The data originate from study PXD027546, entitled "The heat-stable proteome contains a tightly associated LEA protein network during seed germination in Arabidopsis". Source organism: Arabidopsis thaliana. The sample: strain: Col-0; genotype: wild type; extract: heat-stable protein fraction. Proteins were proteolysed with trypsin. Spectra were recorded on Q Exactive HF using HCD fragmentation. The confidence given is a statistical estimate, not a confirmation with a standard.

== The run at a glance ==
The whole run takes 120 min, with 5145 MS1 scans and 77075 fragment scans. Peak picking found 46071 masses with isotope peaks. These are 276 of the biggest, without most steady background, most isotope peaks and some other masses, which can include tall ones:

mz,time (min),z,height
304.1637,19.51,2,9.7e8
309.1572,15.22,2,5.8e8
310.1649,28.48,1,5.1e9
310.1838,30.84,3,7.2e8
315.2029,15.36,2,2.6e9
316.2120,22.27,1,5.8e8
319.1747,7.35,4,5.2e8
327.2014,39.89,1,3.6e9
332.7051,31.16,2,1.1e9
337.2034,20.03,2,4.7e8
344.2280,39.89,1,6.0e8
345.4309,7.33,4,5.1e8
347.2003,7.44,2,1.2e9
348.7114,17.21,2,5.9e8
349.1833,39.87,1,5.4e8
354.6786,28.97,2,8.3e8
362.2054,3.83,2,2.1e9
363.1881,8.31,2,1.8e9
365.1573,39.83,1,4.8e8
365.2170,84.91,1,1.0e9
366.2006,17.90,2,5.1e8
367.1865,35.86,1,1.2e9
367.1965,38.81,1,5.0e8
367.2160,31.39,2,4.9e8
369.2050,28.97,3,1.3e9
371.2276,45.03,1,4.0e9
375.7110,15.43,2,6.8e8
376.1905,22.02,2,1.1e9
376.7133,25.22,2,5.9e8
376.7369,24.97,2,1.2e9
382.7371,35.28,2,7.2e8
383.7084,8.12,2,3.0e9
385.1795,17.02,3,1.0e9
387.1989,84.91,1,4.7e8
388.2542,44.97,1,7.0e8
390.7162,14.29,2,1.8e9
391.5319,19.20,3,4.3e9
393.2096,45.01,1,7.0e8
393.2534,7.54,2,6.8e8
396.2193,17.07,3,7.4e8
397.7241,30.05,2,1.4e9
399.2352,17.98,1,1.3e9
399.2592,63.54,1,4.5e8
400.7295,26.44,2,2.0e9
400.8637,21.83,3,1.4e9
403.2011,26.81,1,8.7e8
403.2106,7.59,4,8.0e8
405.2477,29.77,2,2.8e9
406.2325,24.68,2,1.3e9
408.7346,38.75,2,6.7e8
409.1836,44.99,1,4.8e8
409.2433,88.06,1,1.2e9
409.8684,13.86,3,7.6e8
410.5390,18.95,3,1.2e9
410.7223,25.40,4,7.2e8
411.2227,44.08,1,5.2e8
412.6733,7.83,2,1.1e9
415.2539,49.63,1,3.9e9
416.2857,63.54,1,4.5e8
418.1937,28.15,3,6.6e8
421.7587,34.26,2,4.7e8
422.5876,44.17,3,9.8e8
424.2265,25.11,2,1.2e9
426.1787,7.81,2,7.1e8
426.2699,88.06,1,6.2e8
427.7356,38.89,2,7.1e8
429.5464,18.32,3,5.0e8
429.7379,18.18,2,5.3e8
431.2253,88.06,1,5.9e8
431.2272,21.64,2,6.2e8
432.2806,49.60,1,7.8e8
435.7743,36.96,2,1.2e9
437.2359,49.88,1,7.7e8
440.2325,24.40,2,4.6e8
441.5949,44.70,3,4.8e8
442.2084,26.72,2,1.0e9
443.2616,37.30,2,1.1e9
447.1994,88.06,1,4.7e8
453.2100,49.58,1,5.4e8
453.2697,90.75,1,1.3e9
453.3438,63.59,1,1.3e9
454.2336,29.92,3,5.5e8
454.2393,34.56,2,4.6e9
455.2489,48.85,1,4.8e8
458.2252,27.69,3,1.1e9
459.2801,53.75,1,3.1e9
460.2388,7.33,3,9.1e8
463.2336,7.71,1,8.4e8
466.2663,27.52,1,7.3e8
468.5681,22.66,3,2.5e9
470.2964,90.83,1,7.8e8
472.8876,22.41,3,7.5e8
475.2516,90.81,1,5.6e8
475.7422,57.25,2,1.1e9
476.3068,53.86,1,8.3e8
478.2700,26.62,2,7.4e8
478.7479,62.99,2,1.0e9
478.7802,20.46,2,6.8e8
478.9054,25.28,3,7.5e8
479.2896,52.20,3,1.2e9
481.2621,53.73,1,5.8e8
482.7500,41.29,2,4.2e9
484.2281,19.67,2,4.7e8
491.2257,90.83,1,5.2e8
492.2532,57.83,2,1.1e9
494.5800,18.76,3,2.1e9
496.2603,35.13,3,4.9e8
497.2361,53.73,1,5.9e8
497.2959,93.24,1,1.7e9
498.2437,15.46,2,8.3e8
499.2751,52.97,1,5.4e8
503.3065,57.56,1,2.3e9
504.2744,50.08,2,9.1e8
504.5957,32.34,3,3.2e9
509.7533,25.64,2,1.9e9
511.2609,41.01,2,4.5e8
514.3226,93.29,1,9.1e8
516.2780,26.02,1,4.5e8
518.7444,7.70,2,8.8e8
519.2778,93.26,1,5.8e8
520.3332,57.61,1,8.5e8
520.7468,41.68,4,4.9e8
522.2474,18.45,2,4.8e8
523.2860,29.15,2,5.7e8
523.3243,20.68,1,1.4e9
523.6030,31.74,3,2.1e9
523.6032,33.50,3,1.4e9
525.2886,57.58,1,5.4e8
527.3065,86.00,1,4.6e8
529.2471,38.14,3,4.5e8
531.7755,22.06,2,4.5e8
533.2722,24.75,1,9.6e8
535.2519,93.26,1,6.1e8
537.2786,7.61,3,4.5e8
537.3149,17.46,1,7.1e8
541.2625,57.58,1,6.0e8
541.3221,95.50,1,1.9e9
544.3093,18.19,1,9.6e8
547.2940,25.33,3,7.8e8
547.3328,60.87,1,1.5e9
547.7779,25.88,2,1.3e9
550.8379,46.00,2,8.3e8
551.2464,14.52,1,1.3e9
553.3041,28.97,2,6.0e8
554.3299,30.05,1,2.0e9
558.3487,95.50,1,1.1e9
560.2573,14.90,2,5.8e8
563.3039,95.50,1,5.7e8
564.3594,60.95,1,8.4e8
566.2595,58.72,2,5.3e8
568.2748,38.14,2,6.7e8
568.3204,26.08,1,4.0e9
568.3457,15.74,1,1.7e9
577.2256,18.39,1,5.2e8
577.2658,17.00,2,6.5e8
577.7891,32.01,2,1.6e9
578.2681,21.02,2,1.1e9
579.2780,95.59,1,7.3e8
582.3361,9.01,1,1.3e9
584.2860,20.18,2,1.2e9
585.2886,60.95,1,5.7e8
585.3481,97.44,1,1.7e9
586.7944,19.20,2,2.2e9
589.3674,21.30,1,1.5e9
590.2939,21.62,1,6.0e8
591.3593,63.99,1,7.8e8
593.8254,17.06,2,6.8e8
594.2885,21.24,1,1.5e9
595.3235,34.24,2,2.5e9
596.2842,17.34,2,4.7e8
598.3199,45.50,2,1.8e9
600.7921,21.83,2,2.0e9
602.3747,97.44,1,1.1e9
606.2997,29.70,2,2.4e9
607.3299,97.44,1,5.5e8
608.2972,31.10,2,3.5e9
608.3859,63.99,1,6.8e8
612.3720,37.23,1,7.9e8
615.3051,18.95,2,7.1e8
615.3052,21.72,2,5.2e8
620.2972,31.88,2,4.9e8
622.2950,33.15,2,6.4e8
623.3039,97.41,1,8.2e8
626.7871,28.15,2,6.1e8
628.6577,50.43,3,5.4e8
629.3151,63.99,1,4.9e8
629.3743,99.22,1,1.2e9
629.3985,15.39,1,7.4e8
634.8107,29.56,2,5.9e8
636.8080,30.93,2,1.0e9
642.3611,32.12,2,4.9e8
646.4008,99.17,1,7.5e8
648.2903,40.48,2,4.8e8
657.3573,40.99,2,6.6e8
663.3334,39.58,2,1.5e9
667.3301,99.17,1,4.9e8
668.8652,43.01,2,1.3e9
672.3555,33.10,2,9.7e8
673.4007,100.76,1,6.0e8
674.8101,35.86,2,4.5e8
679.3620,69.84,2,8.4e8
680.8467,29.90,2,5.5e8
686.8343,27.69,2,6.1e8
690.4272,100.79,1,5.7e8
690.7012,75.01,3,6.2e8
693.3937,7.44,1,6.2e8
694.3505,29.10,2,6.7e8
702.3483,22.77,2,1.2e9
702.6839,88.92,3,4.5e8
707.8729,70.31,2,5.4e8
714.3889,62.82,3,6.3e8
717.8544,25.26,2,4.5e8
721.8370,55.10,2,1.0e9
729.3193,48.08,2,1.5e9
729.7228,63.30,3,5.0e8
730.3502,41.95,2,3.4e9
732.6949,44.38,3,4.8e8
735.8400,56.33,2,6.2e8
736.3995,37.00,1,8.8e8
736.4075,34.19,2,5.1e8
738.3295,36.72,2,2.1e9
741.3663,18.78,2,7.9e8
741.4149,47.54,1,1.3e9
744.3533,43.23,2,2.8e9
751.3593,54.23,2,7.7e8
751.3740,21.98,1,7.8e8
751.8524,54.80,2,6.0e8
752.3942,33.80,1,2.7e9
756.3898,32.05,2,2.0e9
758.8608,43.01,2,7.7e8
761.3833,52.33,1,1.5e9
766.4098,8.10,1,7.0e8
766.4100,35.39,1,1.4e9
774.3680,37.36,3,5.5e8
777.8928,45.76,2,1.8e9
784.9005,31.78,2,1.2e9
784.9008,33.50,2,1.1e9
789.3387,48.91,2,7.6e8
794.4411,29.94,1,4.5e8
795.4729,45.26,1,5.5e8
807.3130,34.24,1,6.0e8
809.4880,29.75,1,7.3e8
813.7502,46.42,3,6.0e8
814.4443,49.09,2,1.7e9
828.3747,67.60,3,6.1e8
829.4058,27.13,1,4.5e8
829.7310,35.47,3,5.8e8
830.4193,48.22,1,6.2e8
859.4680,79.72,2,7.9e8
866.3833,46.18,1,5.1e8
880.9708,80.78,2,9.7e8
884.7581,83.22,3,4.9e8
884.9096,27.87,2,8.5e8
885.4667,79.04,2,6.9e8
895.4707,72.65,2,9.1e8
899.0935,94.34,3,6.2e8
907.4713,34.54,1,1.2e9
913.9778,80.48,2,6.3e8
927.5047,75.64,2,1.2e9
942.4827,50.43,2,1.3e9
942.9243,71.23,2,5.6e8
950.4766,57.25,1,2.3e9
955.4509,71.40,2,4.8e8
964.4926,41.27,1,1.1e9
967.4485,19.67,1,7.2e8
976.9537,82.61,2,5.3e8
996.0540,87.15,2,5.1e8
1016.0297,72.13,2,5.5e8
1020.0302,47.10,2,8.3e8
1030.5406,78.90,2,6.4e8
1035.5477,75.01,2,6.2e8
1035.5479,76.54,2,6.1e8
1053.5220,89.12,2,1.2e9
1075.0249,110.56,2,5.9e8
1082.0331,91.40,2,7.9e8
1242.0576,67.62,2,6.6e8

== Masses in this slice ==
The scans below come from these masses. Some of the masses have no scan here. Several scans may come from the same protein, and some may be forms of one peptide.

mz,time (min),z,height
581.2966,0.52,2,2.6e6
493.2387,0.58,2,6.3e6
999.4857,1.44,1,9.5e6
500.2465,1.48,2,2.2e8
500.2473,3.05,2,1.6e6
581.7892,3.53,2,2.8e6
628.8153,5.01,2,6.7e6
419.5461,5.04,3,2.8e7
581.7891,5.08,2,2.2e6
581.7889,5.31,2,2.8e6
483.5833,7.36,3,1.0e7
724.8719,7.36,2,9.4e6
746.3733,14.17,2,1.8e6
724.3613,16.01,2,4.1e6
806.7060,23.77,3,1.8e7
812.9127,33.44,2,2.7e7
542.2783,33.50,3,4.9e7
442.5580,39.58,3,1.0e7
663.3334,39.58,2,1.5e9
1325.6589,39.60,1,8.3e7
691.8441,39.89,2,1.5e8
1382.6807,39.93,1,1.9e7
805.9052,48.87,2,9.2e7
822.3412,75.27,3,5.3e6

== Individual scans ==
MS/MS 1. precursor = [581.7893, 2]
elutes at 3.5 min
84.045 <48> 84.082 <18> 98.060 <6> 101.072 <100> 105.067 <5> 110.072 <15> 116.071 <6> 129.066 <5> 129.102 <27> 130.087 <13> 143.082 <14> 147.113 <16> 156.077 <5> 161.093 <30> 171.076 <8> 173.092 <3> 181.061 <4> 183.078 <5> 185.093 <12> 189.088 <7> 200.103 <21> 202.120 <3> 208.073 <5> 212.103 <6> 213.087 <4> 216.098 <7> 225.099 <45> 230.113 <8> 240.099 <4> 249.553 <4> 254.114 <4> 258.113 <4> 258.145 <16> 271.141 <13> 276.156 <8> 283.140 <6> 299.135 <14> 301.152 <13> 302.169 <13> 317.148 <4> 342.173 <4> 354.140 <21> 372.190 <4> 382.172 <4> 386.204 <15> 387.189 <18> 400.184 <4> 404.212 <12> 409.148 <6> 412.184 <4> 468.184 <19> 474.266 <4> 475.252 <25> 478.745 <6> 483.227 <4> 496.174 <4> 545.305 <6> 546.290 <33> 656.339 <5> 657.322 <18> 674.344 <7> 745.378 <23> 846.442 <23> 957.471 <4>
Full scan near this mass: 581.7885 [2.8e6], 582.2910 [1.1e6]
Identified fragments:
y1+ 147.113
y2+ 276.156
y3+ 404.212
y4+ 475.252
y5+ 546.290
y6+ 674.344
y7+ 745.378
y8+ 846.442
b2+ 189.088
b3+ 317.148
y1-H2O+ 129.102
y1-NH3+ 130.087
y2-H2O+ 258.145
y3-H2O+ 386.204
y3-NH3+ 387.189
y6-NH3+ 657.322
y9-NH3+ 957.471
y9-H2O++ 478.745
b2-H2O+ 171.076
b3-H2O+ 299.135
b4-H2O+ 400.184
a2+ 161.093
internal AQA 271.141
internal QTA-H2O 283.140
internal QTA 301.152
internal TAQA 372.190
imm. Q-NH3 84.045
imm. K-NH3 84.082
imm. Q 101.072
Putative peptide: TSQTAQAAQQ[+0.9840]K
How sure: 98%
Alternative assignments: -
From: Late embryogenesis abundant protein 29 (LEA29, Q9LW12)

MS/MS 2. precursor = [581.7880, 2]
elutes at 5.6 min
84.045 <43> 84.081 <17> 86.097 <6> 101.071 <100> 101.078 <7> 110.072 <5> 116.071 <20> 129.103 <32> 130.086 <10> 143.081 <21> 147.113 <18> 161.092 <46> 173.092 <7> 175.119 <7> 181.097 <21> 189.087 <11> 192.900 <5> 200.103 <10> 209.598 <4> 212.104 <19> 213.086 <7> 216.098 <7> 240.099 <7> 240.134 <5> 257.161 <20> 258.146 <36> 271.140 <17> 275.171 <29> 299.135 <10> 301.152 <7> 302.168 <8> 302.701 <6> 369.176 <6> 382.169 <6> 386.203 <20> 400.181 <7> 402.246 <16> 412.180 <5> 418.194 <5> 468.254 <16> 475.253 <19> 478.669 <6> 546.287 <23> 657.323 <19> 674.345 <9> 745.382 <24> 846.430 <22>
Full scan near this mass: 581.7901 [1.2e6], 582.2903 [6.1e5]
Same precursor as scan 1, but 2 min later. A modification may sit on another residue here, which would move the fragments between the two sites. Recurring here: scan 1's b2+, y1+, y4+, y5+, y6+, y7+ and y8+.
Identified fragments:
y1+ 147.113
y2+ 275.171
y4+ 475.253
y5+ 546.287
y6+ 674.345
y7+ 745.382
y8+ 846.430
b2+ 189.087
b4+ 418.194
y1-H2O+ 129.103
y1-NH3+ 130.086
y2-H2O+ 257.161
y2-NH3+ 258.146
y3-H2O+ 386.203
y6-NH3+ 657.323
b3-H2O+ 299.135
b4-H2O+ 400.181
a2+ 161.092
internal AQA 271.140
internal QTA 301.152
imm. Q-NH3 84.045
imm. K-NH3 84.081
imm. Q 101.071
Putative peptide: TSQTAQAAQ[+0.9840]QK
How sure: 95%
Alternative assignments: -
From: Late embryogenesis abundant protein 29 (LEA29, Q9LW12)

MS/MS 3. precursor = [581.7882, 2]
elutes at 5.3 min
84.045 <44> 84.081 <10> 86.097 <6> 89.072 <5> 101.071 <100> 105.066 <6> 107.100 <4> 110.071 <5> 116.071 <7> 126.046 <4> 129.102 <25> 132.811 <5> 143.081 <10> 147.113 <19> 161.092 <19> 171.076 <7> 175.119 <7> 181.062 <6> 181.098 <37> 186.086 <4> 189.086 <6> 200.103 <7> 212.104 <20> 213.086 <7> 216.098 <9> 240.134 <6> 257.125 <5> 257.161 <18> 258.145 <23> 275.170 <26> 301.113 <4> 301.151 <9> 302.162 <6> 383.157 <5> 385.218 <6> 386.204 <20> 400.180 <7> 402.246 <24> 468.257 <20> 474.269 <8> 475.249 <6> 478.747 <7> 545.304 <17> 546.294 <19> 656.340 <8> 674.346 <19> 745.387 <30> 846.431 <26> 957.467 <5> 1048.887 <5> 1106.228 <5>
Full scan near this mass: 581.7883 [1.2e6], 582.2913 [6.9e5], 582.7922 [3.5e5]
Same precursor as scan 2 and at about the same time. A modification may sit on another residue here, which would move the fragments between the two sites. The peaks in common include that scan's b2+, y1+, y2+, y6+, y7+ and y8+.
Identified fragments:
y1+ 147.113
y2+ 275.170
y4+ 474.269
y5+ 545.304
y6+ 674.346
y7+ 745.387
y8+ 846.431
b2+ 189.086
y1-H2O+ 129.102
y2-H2O+ 257.161
y2-NH3+ 258.145
y3-H2O+ 385.218
y3-NH3+ 386.204
y9-NH3+ 957.467
y9-H2O++ 478.747
b2-H2O+ 171.076
b4-H2O+ 400.180
a2+ 161.092
internal QTA 301.151
imm. Q-NH3 84.045
imm. K-NH3 84.081
imm. Q 101.071
Putative peptide: TSQTAQ[+0.9840]AAQQK
How sure: 95%
Alternative assignments: -
From: Late embryogenesis abundant protein 29 (LEA29, Q9LW12)

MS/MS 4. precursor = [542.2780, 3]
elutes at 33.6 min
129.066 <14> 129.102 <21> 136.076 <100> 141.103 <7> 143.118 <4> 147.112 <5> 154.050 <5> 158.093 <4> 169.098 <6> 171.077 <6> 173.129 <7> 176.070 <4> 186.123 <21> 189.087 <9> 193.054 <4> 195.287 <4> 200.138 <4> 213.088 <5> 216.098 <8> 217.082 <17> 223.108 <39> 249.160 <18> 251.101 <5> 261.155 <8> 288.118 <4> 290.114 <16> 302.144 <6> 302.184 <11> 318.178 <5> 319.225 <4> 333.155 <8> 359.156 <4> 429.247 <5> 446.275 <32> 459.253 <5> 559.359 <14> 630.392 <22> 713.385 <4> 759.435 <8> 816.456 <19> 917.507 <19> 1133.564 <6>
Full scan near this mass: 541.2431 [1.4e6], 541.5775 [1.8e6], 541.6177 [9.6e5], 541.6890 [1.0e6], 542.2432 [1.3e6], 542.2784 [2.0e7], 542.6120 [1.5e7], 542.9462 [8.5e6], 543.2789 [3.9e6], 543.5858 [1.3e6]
Identified fragments:
y1+ 147.112
y2+ 261.155
y3+ 446.275
y4+ 559.359
y5+ 630.392
y6+ 759.435
y7+ 816.456
y8+ 917.507
y8++ 459.253
y10+ 1133.564
b2+ 129.066
b3+ 216.098
y1-H2O+ 129.102
y3-NH3+ 429.247
internal SE-CO 189.087
internal SE 217.082
internal SY-CO 223.108
internal SY 251.101
internal ETG 288.118
internal TGEA 359.156
imm. Y 136.076
Putative peptide: AGSYLSETGEAIK[+57.0215]NK
How sure: 75%
Alternative assignments: -
From: Late embryogenesis abundant protein 29 (LEA29, Q9LW12), if the peptide is right

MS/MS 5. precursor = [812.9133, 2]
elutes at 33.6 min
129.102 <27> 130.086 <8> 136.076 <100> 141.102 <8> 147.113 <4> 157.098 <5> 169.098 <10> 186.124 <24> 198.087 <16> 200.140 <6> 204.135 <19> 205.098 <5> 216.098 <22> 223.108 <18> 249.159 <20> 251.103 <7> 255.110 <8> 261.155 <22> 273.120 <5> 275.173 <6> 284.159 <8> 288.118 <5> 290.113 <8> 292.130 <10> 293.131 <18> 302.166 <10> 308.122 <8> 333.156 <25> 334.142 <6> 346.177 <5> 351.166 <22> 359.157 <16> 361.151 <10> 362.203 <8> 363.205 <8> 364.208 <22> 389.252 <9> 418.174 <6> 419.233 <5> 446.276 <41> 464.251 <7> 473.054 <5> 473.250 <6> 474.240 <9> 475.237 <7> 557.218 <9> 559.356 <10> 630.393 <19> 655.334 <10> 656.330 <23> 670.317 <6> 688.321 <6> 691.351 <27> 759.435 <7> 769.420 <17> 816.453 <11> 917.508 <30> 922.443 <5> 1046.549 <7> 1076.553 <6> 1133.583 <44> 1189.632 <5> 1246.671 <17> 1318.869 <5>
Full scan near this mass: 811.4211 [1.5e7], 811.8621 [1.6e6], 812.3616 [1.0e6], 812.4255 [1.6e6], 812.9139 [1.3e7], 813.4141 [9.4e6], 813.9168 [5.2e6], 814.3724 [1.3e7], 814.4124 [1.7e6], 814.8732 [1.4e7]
Identified fragments:
y1+ 147.113
y2+ 261.155
y3+ 446.276
y4+ 559.356
y5+ 630.393
y6+ 759.435
y7+ 816.453
y8+ 917.508
y9+ 1046.549
y10+ 1133.583
y11+ 1246.671
b3+ 216.098
y1-H2O+ 129.102
y1-NH3+ 130.086
b3-H2O+ 198.087
b4-H2O+ 361.151
b5-H2O+ 474.240
internal SY-CO 223.108
internal SY 251.103
internal ETG 288.118
internal GSY-H2O 290.113
internal GSY 308.122
internal TGEA 359.157
imm. Y 136.076
Putative peptide: AGSYLSETGEAIK[+57.0215]NK
How sure: 70%
Alternative assignments: -
From: Late embryogenesis abundant protein 29 (LEA29, Q9LW12), if the peptide is right

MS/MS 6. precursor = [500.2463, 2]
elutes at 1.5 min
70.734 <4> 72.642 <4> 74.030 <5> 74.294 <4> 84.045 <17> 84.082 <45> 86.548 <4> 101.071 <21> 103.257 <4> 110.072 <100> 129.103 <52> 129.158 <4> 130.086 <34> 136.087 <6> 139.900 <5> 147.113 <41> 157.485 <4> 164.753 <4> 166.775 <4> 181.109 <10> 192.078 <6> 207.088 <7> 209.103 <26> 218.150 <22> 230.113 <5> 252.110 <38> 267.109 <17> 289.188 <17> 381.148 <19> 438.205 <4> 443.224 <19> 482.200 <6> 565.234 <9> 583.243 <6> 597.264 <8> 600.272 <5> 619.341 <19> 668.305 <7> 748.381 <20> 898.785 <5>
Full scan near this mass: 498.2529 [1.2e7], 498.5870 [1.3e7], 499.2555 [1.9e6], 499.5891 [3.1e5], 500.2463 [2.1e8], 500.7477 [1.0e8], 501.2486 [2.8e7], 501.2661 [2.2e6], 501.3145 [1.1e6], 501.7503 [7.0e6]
Identified fragments:
y1+ 147.113
y2+ 218.150
y3+ 289.188
y6+ 619.341
y7+ 748.381
y8++ 443.224
b2+ 252.110
b3+ 381.148
b4+ 482.200
b5+ 583.243
y1-H2O+ 129.103
y1-NH3+ 130.086
b5-H2O+ 565.234
internal TQ 230.113
internal HE 267.109
imm. E-H2O 84.045
imm. K-NH3 84.082
imm. Q 101.071
imm. H 110.072
Putative peptide: [+43.0058]-AHETTQAAK
How sure: 90%
Alternative assignments: -
From: Late embryogenesis abundant protein 29 (LEA29, Q9LW12)

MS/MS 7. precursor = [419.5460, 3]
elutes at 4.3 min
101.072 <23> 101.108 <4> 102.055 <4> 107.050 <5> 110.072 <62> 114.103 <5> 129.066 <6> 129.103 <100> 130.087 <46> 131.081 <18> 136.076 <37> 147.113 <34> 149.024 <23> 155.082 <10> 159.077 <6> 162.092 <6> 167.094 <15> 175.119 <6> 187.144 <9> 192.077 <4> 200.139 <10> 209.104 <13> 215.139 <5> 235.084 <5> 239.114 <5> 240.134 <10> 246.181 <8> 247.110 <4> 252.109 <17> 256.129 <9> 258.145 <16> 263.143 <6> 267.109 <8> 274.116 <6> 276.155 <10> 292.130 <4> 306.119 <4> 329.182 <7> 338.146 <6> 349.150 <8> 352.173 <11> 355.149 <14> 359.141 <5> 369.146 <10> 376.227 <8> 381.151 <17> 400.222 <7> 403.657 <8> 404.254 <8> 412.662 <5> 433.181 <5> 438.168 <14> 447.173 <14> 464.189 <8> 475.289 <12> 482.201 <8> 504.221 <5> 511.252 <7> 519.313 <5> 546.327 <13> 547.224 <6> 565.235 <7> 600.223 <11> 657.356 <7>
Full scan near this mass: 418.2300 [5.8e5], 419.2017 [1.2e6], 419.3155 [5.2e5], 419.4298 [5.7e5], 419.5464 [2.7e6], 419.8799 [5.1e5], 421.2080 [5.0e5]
Compared with scan 6, this peptide measures about 257.14 Da heavier. The peaks in common include that scan's b2+, b3+, b4+ and y1+. Moved by the same mass: that scan's y2+ to 475.289 (y4+ here), y3+ to 546.327 (y5+ here).
Identified fragments:
y1+ 147.113
y2+ 276.155
y3+ 404.254
y4+ 475.289
y5+ 546.327
b2+ 252.109
b3+ 381.151
b4+ 482.201
b5++ 292.130
y1-H2O+ 129.103
y1-NH3+ 130.087
y2-H2O+ 258.145
y6-NH3+ 657.356
y6-NH3++ 329.182
b4-H2O+ 464.189
b5-H2O+ 565.235
internal AAKE 400.222
imm. Q 101.072
imm. K 101.108
imm. E 102.055
imm. H 110.072
Putative peptide: [+43.0058]-AHETTQAAKEK
How sure: 85%
Alternative assignments: -
From: Late embryogenesis abundant protein 29 (LEA29, Q9LW12)

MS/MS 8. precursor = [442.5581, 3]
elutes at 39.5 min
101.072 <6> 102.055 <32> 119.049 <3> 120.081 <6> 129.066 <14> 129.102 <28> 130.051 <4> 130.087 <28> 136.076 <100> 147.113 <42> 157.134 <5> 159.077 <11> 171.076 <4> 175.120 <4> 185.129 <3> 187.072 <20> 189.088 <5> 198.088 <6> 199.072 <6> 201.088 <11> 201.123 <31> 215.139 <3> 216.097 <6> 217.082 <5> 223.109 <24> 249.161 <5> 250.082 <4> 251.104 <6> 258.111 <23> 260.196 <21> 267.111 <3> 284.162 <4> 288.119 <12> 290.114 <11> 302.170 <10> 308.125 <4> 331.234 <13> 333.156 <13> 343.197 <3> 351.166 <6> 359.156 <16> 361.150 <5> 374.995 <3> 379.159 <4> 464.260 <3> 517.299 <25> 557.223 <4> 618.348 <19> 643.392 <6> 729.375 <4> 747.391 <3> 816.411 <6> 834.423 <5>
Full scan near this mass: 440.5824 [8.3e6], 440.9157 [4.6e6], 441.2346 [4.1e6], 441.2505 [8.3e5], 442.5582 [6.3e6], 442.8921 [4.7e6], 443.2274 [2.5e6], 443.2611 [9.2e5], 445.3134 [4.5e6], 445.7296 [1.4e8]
Identified fragments:
y1+ 147.113
y2+ 260.196
y3+ 331.234
y5+ 517.299
y6+ 618.348
y7+ 747.391
y8+ 834.423
b2+ 129.066
b3+ 216.097
b4+ 379.159
y1-H2O+ 129.102
y1-NH3+ 130.087
y7-H2O+ 729.375
y8-H2O+ 816.411
b3-H2O+ 198.088
b4-H2O+ 361.150
a2+ 101.072
a4+ 351.166
internal AI-CO 157.134
internal TG 159.077
internal AI 185.129
internal GE 187.072
internal SE-CO 189.088
internal SE-H2O 199.072
internal EA 201.088
internal LS 201.123
internal SE 217.082
internal SY-CO 223.109
internal SY 251.104
internal ETG 288.119
internal GSY-H2O 290.114
internal GSY 308.125
internal TGEA 359.156
imm. E 102.055
imm. Y 136.076
Putative peptide: AGSYLSETGEAIK
How sure: 99%
Alternative assignments: -
From: Late embryogenesis abundant protein 29 (LEA29, Q9LW12)

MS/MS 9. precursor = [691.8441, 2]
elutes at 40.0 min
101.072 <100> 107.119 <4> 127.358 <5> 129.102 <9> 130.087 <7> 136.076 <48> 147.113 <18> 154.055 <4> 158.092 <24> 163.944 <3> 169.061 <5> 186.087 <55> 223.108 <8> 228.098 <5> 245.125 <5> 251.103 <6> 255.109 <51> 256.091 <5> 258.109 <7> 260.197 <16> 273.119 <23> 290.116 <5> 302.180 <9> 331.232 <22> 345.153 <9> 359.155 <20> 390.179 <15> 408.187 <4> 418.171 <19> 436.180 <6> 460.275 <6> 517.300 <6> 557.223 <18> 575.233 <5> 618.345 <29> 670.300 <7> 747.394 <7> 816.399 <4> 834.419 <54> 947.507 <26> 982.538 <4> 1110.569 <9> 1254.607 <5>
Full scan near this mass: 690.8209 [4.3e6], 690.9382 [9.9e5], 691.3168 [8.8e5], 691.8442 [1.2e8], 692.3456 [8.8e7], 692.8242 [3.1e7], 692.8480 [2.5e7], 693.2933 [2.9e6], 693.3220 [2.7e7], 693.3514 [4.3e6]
Compared with scan 8, this peptide measures about 57.02 Da heavier. Shared peaks include scan 8's y1+, y2+, y3+, y5+, y6+, y7+ and y8+. Shifted by that mass: that scan's b2+ to 186.087, b3+ to 273.119, b4+ to 436.180.
Identified fragments:
y1+ 147.113
y2+ 260.197
y3+ 331.232
y4+ 460.275
y5+ 517.300
y6+ 618.345
y7+ 747.394
y8+ 834.419
y9+ 947.507
y10+ 1110.569
y12+ 1254.607
b2+ 186.087
b3+ 273.119
b4+ 436.180
y1-H2O+ 129.102
y1-NH3+ 130.087
y8-H2O+ 816.399
b3-H2O+ 255.109
b4-H2O+ 418.171
a1+ 101.072
a2+ 158.092
a3+ 245.125
a4+ 408.187
internal SY-CO 223.108
internal SY 251.103
internal GEA 258.109
internal TGEA 359.155
imm. Y 136.076
Putative peptide: [+57.0215]-AGSYLSETGEAIK
How sure: 85%
Alternative assignments: -
From: Late embryogenesis abundant protein 29 (LEA29, Q9LW12)

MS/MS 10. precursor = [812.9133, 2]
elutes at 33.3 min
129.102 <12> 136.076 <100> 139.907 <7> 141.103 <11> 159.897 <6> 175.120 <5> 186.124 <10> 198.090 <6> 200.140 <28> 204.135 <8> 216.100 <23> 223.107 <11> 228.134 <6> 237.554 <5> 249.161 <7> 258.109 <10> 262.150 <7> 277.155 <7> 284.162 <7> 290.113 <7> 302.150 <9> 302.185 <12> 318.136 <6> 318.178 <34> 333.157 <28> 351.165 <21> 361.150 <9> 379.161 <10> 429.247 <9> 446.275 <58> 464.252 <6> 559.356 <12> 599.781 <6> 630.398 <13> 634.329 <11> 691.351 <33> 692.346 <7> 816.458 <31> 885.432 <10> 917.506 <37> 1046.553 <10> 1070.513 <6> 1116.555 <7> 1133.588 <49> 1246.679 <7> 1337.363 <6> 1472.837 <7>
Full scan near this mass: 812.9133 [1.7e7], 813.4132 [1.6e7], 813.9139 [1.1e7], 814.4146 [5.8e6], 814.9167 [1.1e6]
Identified fragments: nothing assigned
Putative peptide: unassigned

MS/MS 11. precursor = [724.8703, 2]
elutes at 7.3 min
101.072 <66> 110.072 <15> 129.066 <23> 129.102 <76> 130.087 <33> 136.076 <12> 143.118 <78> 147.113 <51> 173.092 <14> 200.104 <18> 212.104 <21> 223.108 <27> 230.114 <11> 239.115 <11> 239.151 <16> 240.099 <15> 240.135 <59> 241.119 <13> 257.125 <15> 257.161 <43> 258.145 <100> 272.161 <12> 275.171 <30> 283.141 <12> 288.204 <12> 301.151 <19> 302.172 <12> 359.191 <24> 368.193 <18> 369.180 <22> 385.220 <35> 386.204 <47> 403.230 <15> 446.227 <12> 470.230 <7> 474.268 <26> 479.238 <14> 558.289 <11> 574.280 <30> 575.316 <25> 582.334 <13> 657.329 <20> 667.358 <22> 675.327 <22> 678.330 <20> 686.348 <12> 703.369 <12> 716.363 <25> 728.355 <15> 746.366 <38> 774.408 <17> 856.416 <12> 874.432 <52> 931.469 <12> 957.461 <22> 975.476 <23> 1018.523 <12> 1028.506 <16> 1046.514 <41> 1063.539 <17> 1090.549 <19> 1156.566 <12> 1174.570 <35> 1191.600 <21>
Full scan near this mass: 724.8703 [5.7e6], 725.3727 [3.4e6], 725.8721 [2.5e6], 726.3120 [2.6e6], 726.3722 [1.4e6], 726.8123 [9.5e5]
Identified fragments:
y1+ 147.113
y2+ 275.171
y3+ 403.230
y4+ 474.268
y5+ 575.316
y6+ 703.369
y7+ 774.408
y10+ 1090.549
y11+ 1191.600
b2+ 258.145
b3+ 359.191
b4+ 446.227
b5+ 574.280
b6+ 675.327
b7+ 746.366
b8+ 874.432
b9+ 975.476
b10+ 1046.514
b11+ 1174.570
y1-H2O+ 129.102
y1-NH3+ 130.087
y2-H2O+ 257.161
y3-H2O+ 385.220
y3-NH3+ 386.204
y5-NH3+ 558.289
y6-NH3+ 686.348
b2-H2O+ 240.135
b2-NH3+ 241.119
b6-H2O+ 657.329
b7-H2O+ 728.355
b8-H2O+ 856.416
b9-H2O+ 957.461
b9-H2O++ 479.238
b10-H2O+ 1028.506
b11-H2O+ 1156.566
a10+ 1018.523
parent-NH3++ 716.363
internal TA 173.092
internal AQ 200.104
internal QT-H2O 212.104
internal QT 230.114
internal QQ 257.125
internal QTA-H2O 283.141
internal QTA 301.151
imm. Q 101.072
Putative peptide: EKTSQTAQTAQQK
How sure: 99%
Alternative assignments: -
From: Late embryogenesis abundant protein 29 (LEA29, Q9LW12)

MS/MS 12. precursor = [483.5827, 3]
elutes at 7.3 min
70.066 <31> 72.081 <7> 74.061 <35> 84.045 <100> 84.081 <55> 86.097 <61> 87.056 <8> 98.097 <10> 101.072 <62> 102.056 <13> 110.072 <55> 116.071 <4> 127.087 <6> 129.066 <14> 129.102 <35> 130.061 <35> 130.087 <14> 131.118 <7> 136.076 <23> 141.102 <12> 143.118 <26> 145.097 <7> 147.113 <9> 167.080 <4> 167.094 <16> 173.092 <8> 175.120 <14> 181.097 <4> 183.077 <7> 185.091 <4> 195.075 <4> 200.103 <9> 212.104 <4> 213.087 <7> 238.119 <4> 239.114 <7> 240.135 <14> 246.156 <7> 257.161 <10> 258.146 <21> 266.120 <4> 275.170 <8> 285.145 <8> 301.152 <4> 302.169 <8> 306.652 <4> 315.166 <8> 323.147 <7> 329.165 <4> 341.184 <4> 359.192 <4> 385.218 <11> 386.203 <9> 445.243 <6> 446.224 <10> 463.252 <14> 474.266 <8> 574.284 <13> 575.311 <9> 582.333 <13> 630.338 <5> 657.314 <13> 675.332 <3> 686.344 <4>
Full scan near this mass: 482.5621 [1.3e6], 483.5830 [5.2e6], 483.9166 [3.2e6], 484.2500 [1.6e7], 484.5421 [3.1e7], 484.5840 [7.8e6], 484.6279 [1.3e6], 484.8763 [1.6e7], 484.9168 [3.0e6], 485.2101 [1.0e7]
Same neutral mass as scan 11, at another charge and at about the same time. The peaks in common include that scan's b3+, b4+, b5+, b6+, y1+, y2+, y4+ and y5+.
Identified fragments:
y1+ 147.113
y1++ 74.061
y2+ 275.170
y4+ 474.266
y5+ 575.311
b2+ 258.146
b3+ 359.192
b4+ 446.224
b5+ 574.284
b6+ 675.332
y1-H2O+ 129.102
y1-NH3+ 130.087
y2-H2O+ 257.161
y3-H2O+ 385.218
y3-NH3+ 386.203
y6-NH3+ 686.344
b2-H2O+ 240.135
b3-H2O+ 341.184
b6-H2O+ 657.314
b6-H2O++ 329.165
a1+ 102.056
internal QTA 301.152
internal KTSQ 445.243
imm. E-H2O 84.045
imm. K-NH3 84.081
imm. Q 101.072
Putative peptide: EKTSQTAQTAQQK
How sure: 99%
Alternative assignments: -
From: Late embryogenesis abundant protein 29 (LEA29, Q9LW12)

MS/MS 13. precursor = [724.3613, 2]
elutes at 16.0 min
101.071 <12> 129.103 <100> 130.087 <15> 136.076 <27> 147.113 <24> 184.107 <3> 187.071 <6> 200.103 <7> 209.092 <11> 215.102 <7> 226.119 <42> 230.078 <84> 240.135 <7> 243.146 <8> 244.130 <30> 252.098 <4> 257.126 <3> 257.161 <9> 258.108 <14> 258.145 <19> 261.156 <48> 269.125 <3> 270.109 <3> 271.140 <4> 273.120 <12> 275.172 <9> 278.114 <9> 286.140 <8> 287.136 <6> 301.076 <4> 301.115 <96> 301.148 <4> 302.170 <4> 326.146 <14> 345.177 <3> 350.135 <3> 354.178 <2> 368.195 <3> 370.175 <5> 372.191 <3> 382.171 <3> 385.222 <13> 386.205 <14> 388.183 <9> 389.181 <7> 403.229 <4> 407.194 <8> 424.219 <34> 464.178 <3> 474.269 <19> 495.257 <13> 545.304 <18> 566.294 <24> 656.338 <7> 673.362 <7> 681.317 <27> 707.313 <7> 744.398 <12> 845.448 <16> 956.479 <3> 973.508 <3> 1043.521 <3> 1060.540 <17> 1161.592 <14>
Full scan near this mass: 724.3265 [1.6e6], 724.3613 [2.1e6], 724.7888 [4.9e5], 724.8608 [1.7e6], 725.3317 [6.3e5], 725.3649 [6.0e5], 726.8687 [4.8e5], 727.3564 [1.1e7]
Compared with scan 3, this peptide measures about 285.15 Da heavier. Recurring here: scan 3's y1+, y2+, y4+ and y5+.
Identified fragments:
y1+ 147.113
y2+ 275.172
y3+ 403.229
y4+ 474.269
y5+ 545.304
y6+ 673.362
y7+ 744.398
y8+ 845.448
y9+ 973.508
y10+ 1060.540
y11+ 1161.592
b2+ 287.136
b3+ 388.183
y1-H2O+ 129.103
y1-NH3+ 130.087
y2-H2O+ 257.161
y2-NH3+ 258.145
y3-H2O+ 385.222
y3-NH3+ 386.205
y6-NH3+ 656.338
y9-NH3+ 956.479
y10-NH3+ 1043.521
b2-H2O+ 269.125
b2-NH3+ 270.109
b3-H2O+ 370.175
internal AQA 271.140
internal TAQA 372.191
imm. Q 101.071
Putative peptide: [+43.0058]-DKTSQTAQAAQQK
How sure: 90%
Alternative assignments: -
From: Late embryogenesis abundant protein 29 (LEA29, Q9LW12)

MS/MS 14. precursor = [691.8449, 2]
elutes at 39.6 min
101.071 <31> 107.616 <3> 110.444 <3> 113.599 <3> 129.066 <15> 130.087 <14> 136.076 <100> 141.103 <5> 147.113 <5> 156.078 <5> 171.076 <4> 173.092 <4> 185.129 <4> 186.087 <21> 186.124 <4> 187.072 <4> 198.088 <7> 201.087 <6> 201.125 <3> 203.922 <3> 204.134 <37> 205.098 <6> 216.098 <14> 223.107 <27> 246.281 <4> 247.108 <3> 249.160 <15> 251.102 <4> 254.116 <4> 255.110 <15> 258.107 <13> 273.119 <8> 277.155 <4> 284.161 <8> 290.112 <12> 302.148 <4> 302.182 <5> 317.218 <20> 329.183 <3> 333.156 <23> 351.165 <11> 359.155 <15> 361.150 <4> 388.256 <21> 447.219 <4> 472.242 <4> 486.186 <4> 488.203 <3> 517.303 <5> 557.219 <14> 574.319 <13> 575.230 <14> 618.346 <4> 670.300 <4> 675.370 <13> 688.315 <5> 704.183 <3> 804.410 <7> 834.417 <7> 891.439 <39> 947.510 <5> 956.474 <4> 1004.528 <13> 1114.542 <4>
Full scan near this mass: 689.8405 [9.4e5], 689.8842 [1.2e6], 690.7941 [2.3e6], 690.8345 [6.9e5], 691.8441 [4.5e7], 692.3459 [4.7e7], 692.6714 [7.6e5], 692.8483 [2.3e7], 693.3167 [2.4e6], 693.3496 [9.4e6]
Identified fragments: nothing assigned
Putative peptide: unassigned

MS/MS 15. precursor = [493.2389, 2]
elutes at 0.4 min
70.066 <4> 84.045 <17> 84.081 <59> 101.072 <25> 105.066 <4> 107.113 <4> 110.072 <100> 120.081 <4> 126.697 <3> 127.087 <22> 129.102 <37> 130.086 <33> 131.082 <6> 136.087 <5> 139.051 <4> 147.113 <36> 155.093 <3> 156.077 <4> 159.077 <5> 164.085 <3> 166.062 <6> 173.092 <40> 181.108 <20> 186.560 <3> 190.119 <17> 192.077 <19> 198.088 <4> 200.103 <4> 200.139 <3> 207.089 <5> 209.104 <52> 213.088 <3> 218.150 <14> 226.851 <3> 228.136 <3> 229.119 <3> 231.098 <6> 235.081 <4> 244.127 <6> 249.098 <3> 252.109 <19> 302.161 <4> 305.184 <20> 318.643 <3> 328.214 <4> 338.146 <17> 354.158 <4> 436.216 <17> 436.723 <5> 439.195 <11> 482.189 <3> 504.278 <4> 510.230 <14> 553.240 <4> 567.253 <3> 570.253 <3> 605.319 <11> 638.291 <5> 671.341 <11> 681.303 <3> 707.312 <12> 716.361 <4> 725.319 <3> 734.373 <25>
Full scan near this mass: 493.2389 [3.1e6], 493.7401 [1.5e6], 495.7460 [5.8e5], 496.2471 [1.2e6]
Identified fragments:
y1+ 147.113
y2+ 218.150
y3+ 305.184
y5+ 504.278
y6+ 605.319
y7+ 734.373
y8++ 436.216
b2+ 252.109
b5+ 553.240
b6+ 681.303
y1-H2O+ 129.102
y1-NH3+ 130.086
y2-H2O+ 200.139
y5-NH3++ 244.127
y7-H2O+ 716.361
internal HETA 439.195
imm. E-H2O 84.045
imm. K-NH3 84.081
imm. Q 101.072
imm. H 110.072
Putative peptide: [+43.0058]-AHETAQSAK
How sure: 90%
Alternative assignments: -
From: Late embryogenesis abundant protein 29 (LEA29, Q9LW12) (or a close relative)

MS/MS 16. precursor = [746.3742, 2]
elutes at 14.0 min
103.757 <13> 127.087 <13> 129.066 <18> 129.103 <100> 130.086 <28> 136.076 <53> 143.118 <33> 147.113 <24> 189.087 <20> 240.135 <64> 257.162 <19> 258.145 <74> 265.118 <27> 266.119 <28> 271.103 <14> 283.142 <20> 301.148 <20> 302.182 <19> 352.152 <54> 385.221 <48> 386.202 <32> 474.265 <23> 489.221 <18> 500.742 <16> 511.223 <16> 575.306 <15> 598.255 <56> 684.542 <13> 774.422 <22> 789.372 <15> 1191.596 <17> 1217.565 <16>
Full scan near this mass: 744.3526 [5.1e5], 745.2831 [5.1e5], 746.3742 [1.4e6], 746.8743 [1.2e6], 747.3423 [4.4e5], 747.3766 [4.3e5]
Relative to scan 12, this peptide measures about 43.01 Da heavier. Recurring here: scan 12's y1+, y4+ and y5+. Shifted by that mass: scan 12's b2+ to 301.148, b4+ to 489.221.
Identified fragments:
y1+ 147.113
y4+ 474.265
y5+ 575.306
y7+ 774.422
y11+ 1191.596
b2+ 301.148
b4+ 489.221
b7+ 789.372
b11+ 1217.565
y1-H2O+ 129.103
y1-NH3+ 130.086
y2-H2O+ 257.162
y2-NH3+ 258.145
y3-H2O+ 385.221
y3-NH3+ 386.202
b2-H2O+ 283.142
b9-H2O++ 500.742
Putative peptide: [+43.0058]-EKTSQTAQTAQQK
How sure: 85%
Alternative assignments: -
From: Late embryogenesis abundant protein 29 (LEA29, Q9LW12)

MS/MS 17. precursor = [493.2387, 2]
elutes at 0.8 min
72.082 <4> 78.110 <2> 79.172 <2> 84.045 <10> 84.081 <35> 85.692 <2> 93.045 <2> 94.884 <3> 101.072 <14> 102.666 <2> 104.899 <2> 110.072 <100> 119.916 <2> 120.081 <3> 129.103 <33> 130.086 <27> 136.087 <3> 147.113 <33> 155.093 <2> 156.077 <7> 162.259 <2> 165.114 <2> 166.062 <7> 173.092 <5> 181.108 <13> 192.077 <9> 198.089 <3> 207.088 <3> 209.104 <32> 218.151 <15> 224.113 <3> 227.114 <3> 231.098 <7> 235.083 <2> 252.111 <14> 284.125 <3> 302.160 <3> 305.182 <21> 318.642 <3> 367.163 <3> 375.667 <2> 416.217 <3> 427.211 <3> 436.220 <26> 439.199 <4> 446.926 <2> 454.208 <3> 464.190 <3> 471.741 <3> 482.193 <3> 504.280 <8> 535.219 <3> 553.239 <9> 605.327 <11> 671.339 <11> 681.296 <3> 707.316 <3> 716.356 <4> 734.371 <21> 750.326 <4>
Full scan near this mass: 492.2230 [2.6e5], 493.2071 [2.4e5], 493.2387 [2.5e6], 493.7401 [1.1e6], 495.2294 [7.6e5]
Same precursor as scan 15 and at about the same time. The peaks in common include that scan's b6+, y1+, y2+, y3+, y5+, y6+, y7+ and y8++.
Identified fragments:
y1+ 147.113
y2+ 218.151
y3+ 305.182
y5+ 504.280
y6+ 605.327
y7+ 734.371
y8++ 436.220
b2+ 252.111
b5+ 553.239
b6+ 681.296
y1-H2O+ 129.103
y1-NH3+ 130.086
y4-NH3+ 416.217
y7-H2O+ 716.356
y8-H2O++ 427.211
b4-H2O+ 464.190
b7-H2O+ 750.326
b7-H2O++ 375.667
a2+ 224.113
internal TA 173.092
internal ET 231.098
imm. E-H2O 84.045
imm. K-NH3 84.081
imm. Q 101.072
imm. H 110.072
Putative peptide: [+43.0058]-AHETAQSAK
How sure: 90%
Alternative assignments: -
From: Late embryogenesis abundant protein 29 (LEA29, Q9LW12) (or a close relative)

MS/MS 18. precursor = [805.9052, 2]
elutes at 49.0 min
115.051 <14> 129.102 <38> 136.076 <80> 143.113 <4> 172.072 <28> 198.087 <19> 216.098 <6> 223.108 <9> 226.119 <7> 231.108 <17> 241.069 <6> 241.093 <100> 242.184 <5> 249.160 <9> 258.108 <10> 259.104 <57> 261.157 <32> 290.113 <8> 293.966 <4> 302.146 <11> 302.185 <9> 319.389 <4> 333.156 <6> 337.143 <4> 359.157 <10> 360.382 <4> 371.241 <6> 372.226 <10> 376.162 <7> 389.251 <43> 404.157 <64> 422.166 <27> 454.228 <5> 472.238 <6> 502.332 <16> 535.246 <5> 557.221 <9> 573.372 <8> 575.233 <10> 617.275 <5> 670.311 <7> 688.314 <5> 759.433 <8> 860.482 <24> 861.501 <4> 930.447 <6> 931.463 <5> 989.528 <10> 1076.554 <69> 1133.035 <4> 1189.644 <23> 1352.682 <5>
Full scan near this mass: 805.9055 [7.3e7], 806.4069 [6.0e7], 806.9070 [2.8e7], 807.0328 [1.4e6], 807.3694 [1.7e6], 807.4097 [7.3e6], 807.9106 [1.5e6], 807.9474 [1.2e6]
Identified fragments:
y2+ 261.157
y3+ 389.251
y4+ 502.332
y5+ 573.372
y7+ 759.433
y8+ 860.482
y9+ 989.528
y10+ 1076.554
y11+ 1189.644
b1+ 115.051
b2+ 172.072
b3+ 259.104
b4+ 422.166
b5+ 535.246
y1-H2O+ 129.102
y3-H2O+ 371.241
y3-NH3+ 372.226
b3-H2O+ 241.093
b4-H2O+ 404.157
a3+ 231.108
internal IK 242.184
internal GEA 258.108
internal TGEA 359.157
imm. Y 136.076
Putative peptide: [+43.0058]-AGSYLSETGEAIKNK
How sure: 90%
Alternative assignments: -
From: Late embryogenesis abundant protein 29 (LEA29, Q9LW12)

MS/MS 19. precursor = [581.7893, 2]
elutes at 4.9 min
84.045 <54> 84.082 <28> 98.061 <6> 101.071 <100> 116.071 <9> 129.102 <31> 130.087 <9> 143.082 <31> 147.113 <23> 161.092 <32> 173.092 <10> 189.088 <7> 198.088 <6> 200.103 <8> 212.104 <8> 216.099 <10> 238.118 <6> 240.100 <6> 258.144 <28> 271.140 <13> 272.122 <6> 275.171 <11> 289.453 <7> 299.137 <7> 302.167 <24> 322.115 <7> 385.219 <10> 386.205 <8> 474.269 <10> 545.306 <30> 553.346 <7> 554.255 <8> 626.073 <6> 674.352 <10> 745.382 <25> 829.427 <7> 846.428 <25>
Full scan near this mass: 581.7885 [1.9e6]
Same precursor as scan 1. A modification may sit on another residue here, which would move the fragments between the two sites. Shared peaks include scan 1's b2+, y1+, y6+, y7+ and y8+.
Identified fragments:
y1+ 147.113
y2+ 275.171
y4+ 474.269
y5+ 545.306
y6+ 674.352
y7+ 745.382
y8+ 846.428
b2+ 189.088
y1-H2O+ 129.102
y1-NH3+ 130.087
y2-NH3+ 258.144
y3-H2O+ 385.219
y3-NH3+ 386.205
b3-H2O+ 299.137
a2+ 161.092
internal AAQ 271.140
imm. Q-NH3 84.045
imm. K-NH3 84.082
imm. Q 101.071
Putative peptide: TSQTAQ[+0.9840]AAQQK
How sure: 99%
Alternative assignments: -
From: Late embryogenesis abundant protein 29 (LEA29, Q9LW12)

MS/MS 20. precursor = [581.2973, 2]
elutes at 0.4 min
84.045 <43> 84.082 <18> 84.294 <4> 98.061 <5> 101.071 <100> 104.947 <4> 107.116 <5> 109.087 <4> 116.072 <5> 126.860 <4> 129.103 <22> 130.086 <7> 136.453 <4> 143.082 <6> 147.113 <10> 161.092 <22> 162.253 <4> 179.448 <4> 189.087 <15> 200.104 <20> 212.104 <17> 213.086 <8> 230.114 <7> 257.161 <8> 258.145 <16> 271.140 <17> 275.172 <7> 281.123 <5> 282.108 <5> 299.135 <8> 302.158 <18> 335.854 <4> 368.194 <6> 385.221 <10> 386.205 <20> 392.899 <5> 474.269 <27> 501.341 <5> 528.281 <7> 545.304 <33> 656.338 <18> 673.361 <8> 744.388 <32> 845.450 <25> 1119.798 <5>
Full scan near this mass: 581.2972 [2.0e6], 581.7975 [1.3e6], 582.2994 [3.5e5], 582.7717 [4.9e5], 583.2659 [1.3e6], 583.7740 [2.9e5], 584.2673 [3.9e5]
Relative to scan 2, the neutral mass is about 0.98 Da lighter. Recurring here: scan 2's b2+, y1+ and y2+. Shifted by that mass: scan 2's y4+ to 474.269, y5+ to 545.304, y6+ to 673.361, y7+ to 744.388, y8+ to 845.450.
Identified fragments:
y1+ 147.113
y2+ 275.172
y4+ 474.269
y5+ 545.304
y6+ 673.361
y7+ 744.388
y8+ 845.450
b2+ 189.087
y1-H2O+ 129.103
y1-NH3+ 130.086
y2-H2O+ 257.161
y2-NH3+ 258.145
y3-H2O+ 385.221
y3-NH3+ 386.205
y5-NH3+ 528.281
y6-NH3+ 656.338
b3-H2O+ 299.135
a2+ 161.092
internal AA 143.082
internal AQ 200.104
internal QT-H2O 212.104
internal QT 230.114
internal AQA 271.140
imm. Q-NH3 84.045
imm. K-NH3 84.082
imm. Q 101.071
Putative peptide: TSQTAQAAQQK
How sure: 99%
Alternative assignments: -
From: Late embryogenesis abundant protein 29 (LEA29, Q9LW12)

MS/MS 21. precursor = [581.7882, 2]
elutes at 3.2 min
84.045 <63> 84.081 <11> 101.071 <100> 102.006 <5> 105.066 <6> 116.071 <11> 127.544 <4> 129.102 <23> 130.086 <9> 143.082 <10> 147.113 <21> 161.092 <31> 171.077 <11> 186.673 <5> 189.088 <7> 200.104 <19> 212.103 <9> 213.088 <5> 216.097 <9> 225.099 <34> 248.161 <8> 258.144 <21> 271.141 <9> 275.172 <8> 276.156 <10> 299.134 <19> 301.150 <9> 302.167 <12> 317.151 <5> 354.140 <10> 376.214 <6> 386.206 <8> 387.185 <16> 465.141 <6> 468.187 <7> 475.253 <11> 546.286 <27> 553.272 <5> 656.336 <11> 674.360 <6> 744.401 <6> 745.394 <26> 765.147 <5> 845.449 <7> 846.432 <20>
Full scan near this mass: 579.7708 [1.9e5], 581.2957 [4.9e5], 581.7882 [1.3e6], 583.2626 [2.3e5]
The same precursor as scan 3, but 2 min earlier. A modification may sit on another residue here, which would move the fragments between the two sites. Recurring here: that scan's b2+, y1+, y6+, y7+ and y8+.
Identified fragments:
y1+ 147.113
y2+ 276.156
y4+ 475.253
y5+ 546.286
y6+ 674.360
y7+ 745.394
y8+ 846.432
b2+ 189.088
b3+ 317.151
y1-H2O+ 129.102
y1-NH3+ 130.086
y2-H2O+ 258.144
y3-H2O+ 386.206
y3-NH3+ 387.185
b2-H2O+ 171.077
b3-H2O+ 299.134
a2+ 161.092
internal AQA 271.141
internal QTA 301.150
imm. Q-NH3 84.045
imm. K-NH3 84.081
imm. Q 101.071
Putative peptide: TSQTAQAAQQ[+0.9840]K
How sure: 65%
Alternative assignments: TSQTAQAAQ[+0.9840]QK 30%
From: Late embryogenesis abundant protein 29 (LEA29, Q9LW12)

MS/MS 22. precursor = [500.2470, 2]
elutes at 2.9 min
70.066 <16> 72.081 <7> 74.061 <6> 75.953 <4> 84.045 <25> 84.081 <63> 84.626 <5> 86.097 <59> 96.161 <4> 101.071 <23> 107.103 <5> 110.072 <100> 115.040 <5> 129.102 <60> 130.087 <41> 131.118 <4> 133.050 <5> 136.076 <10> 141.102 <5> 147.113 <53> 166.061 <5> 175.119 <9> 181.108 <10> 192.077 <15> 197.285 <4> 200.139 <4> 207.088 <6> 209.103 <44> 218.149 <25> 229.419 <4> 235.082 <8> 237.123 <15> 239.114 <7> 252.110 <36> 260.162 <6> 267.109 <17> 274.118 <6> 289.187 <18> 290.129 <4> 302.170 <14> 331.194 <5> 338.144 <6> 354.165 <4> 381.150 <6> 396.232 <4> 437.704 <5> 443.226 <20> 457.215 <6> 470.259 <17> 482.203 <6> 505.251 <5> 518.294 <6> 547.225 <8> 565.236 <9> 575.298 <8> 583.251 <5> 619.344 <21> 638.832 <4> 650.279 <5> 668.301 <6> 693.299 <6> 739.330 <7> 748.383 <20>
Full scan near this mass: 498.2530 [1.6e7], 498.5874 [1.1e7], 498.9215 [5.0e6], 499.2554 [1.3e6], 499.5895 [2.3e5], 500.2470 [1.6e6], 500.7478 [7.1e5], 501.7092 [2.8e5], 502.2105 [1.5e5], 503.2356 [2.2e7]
Same precursor as scan 6. Recurring here: scan 6's b4+, b5+, y1+, y2+, y3+, y6+, y7+ and y8++.
Identified fragments:
y1+ 147.113
y2+ 218.149
y3+ 289.187
y5+ 518.294
y6+ 619.344
y7+ 748.383
y8++ 443.226
b2+ 252.110
b3+ 381.150
b4+ 482.203
b5+ 583.251
y1-H2O+ 129.102
y1-NH3+ 130.087
y2-H2O+ 200.139
b5-H2O+ 565.236
b6-H2O+ 693.299
imm. T 74.061
imm. E-H2O 84.045
imm. K-NH3 84.081
imm. Q 101.071
imm. H 110.072
Putative peptide: [+43.0058]-AHETTQAAK
How sure: 90%
Alternative assignments: -
From: Late embryogenesis abundant protein 29 (LEA29, Q9LW12)

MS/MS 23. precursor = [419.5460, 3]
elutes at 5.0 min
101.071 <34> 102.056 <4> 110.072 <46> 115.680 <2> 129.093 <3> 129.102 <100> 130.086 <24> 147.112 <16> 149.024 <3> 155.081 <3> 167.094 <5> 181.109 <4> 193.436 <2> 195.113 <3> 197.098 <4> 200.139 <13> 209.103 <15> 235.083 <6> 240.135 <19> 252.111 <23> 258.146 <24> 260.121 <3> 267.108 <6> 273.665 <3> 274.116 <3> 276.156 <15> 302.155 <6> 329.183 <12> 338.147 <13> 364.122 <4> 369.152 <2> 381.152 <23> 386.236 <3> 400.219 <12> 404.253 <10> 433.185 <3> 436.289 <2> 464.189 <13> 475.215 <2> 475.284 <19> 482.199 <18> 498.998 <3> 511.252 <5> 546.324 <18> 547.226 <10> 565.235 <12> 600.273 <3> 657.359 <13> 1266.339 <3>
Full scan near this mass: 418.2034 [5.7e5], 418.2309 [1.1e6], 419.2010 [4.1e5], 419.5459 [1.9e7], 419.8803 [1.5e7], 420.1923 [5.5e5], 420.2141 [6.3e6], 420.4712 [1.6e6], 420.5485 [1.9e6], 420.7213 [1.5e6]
Same precursor as scan 7. Shared peaks include that scan's b2+, b3+, b4+, y1+, y2+, y3+, y4+ and y5+.
Identified fragments:
y1+ 147.112
y2+ 276.156
y3+ 404.253
y4+ 475.284
y5+ 546.324
y5++ 273.665
b2+ 252.111
b3+ 381.152
b4+ 482.199
y1-H2O+ 129.102
y1-NH3+ 130.086
y2-H2O+ 258.146
y3-H2O+ 386.236
y6-NH3+ 657.359
y6-NH3++ 329.183
b4-H2O+ 464.189
b5-H2O+ 565.235
internal AK 200.139
internal HE 267.108
internal AAKE 400.219
imm. Q 101.071
imm. E 102.056
imm. H 110.072
Putative peptide: [+43.0058]-AHETTQAAKEK
How sure: 90%
Alternative assignments: -
From: Late embryogenesis abundant protein 29 (LEA29, Q9LW12)

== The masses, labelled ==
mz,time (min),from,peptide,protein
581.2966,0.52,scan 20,TSQTAQAAQQK,LEA29
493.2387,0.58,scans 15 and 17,[+43.0058]-AHETAQSAK,LEA29 (or a close relative)
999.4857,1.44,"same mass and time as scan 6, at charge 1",[+43.0058]-AHETTQAAK,LEA29
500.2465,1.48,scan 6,[+43.0058]-AHETTQAAK,LEA29
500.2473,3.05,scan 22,[+43.0058]-AHETTQAAK,LEA29
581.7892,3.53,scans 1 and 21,TSQTAQAAQQ[+0.9840]K,LEA29
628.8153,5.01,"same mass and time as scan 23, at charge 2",[+43.0058]-AHETTQAAKEK,LEA29
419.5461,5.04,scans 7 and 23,[+43.0058]-AHETTQAAKEK,LEA29
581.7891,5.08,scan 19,TSQTAQ[+0.9840]AAQQK,LEA29
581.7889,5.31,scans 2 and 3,TSQTAQAAQ[+0.9840]QK,LEA29
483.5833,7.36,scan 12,EKTSQTAQTAQQK,LEA29
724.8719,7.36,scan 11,EKTSQTAQTAQQK,LEA29
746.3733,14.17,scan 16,[+43.0058]-EKTSQTAQTAQQK,LEA29
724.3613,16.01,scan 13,[+43.0058]-DKTSQTAQAAQQK,LEA29
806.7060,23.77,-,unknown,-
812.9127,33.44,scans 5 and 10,AGSYLSETGEAIK[+57.0215]NK (uncertain),"LEA29, if the peptide is right"
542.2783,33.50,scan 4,AGSYLSETGEAIK[+57.0215]NK (uncertain),"LEA29, if the peptide is right"
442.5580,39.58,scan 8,AGSYLSETGEAIK,LEA29
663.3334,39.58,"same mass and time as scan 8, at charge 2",AGSYLSETGEAIK,LEA29
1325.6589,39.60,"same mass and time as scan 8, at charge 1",AGSYLSETGEAIK,LEA29
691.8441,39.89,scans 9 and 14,[+57.0215]-AGSYLSETGEAIK,LEA29
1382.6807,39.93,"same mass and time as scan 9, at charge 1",[+57.0215]-AGSYLSETGEAIK,LEA29
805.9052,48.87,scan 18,[+43.0058]-AGSYLSETGEAIKNK,LEA29
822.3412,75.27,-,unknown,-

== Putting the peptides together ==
- Scans 1, 2, 3, 6, 7, 8, 9, 11, 12, 13, 15, 16, 17, 18, 19, 20, 21, 22 and 23: 8 peptides of Late embryogenesis abundant protein 29 (LEA29, Q9LW12). These scans cover residues 50-71, 81-104 and 119-133 of its 225 residues. 1 of the peptides could also come from a close relative. Scans 4 and 5 may belong here too.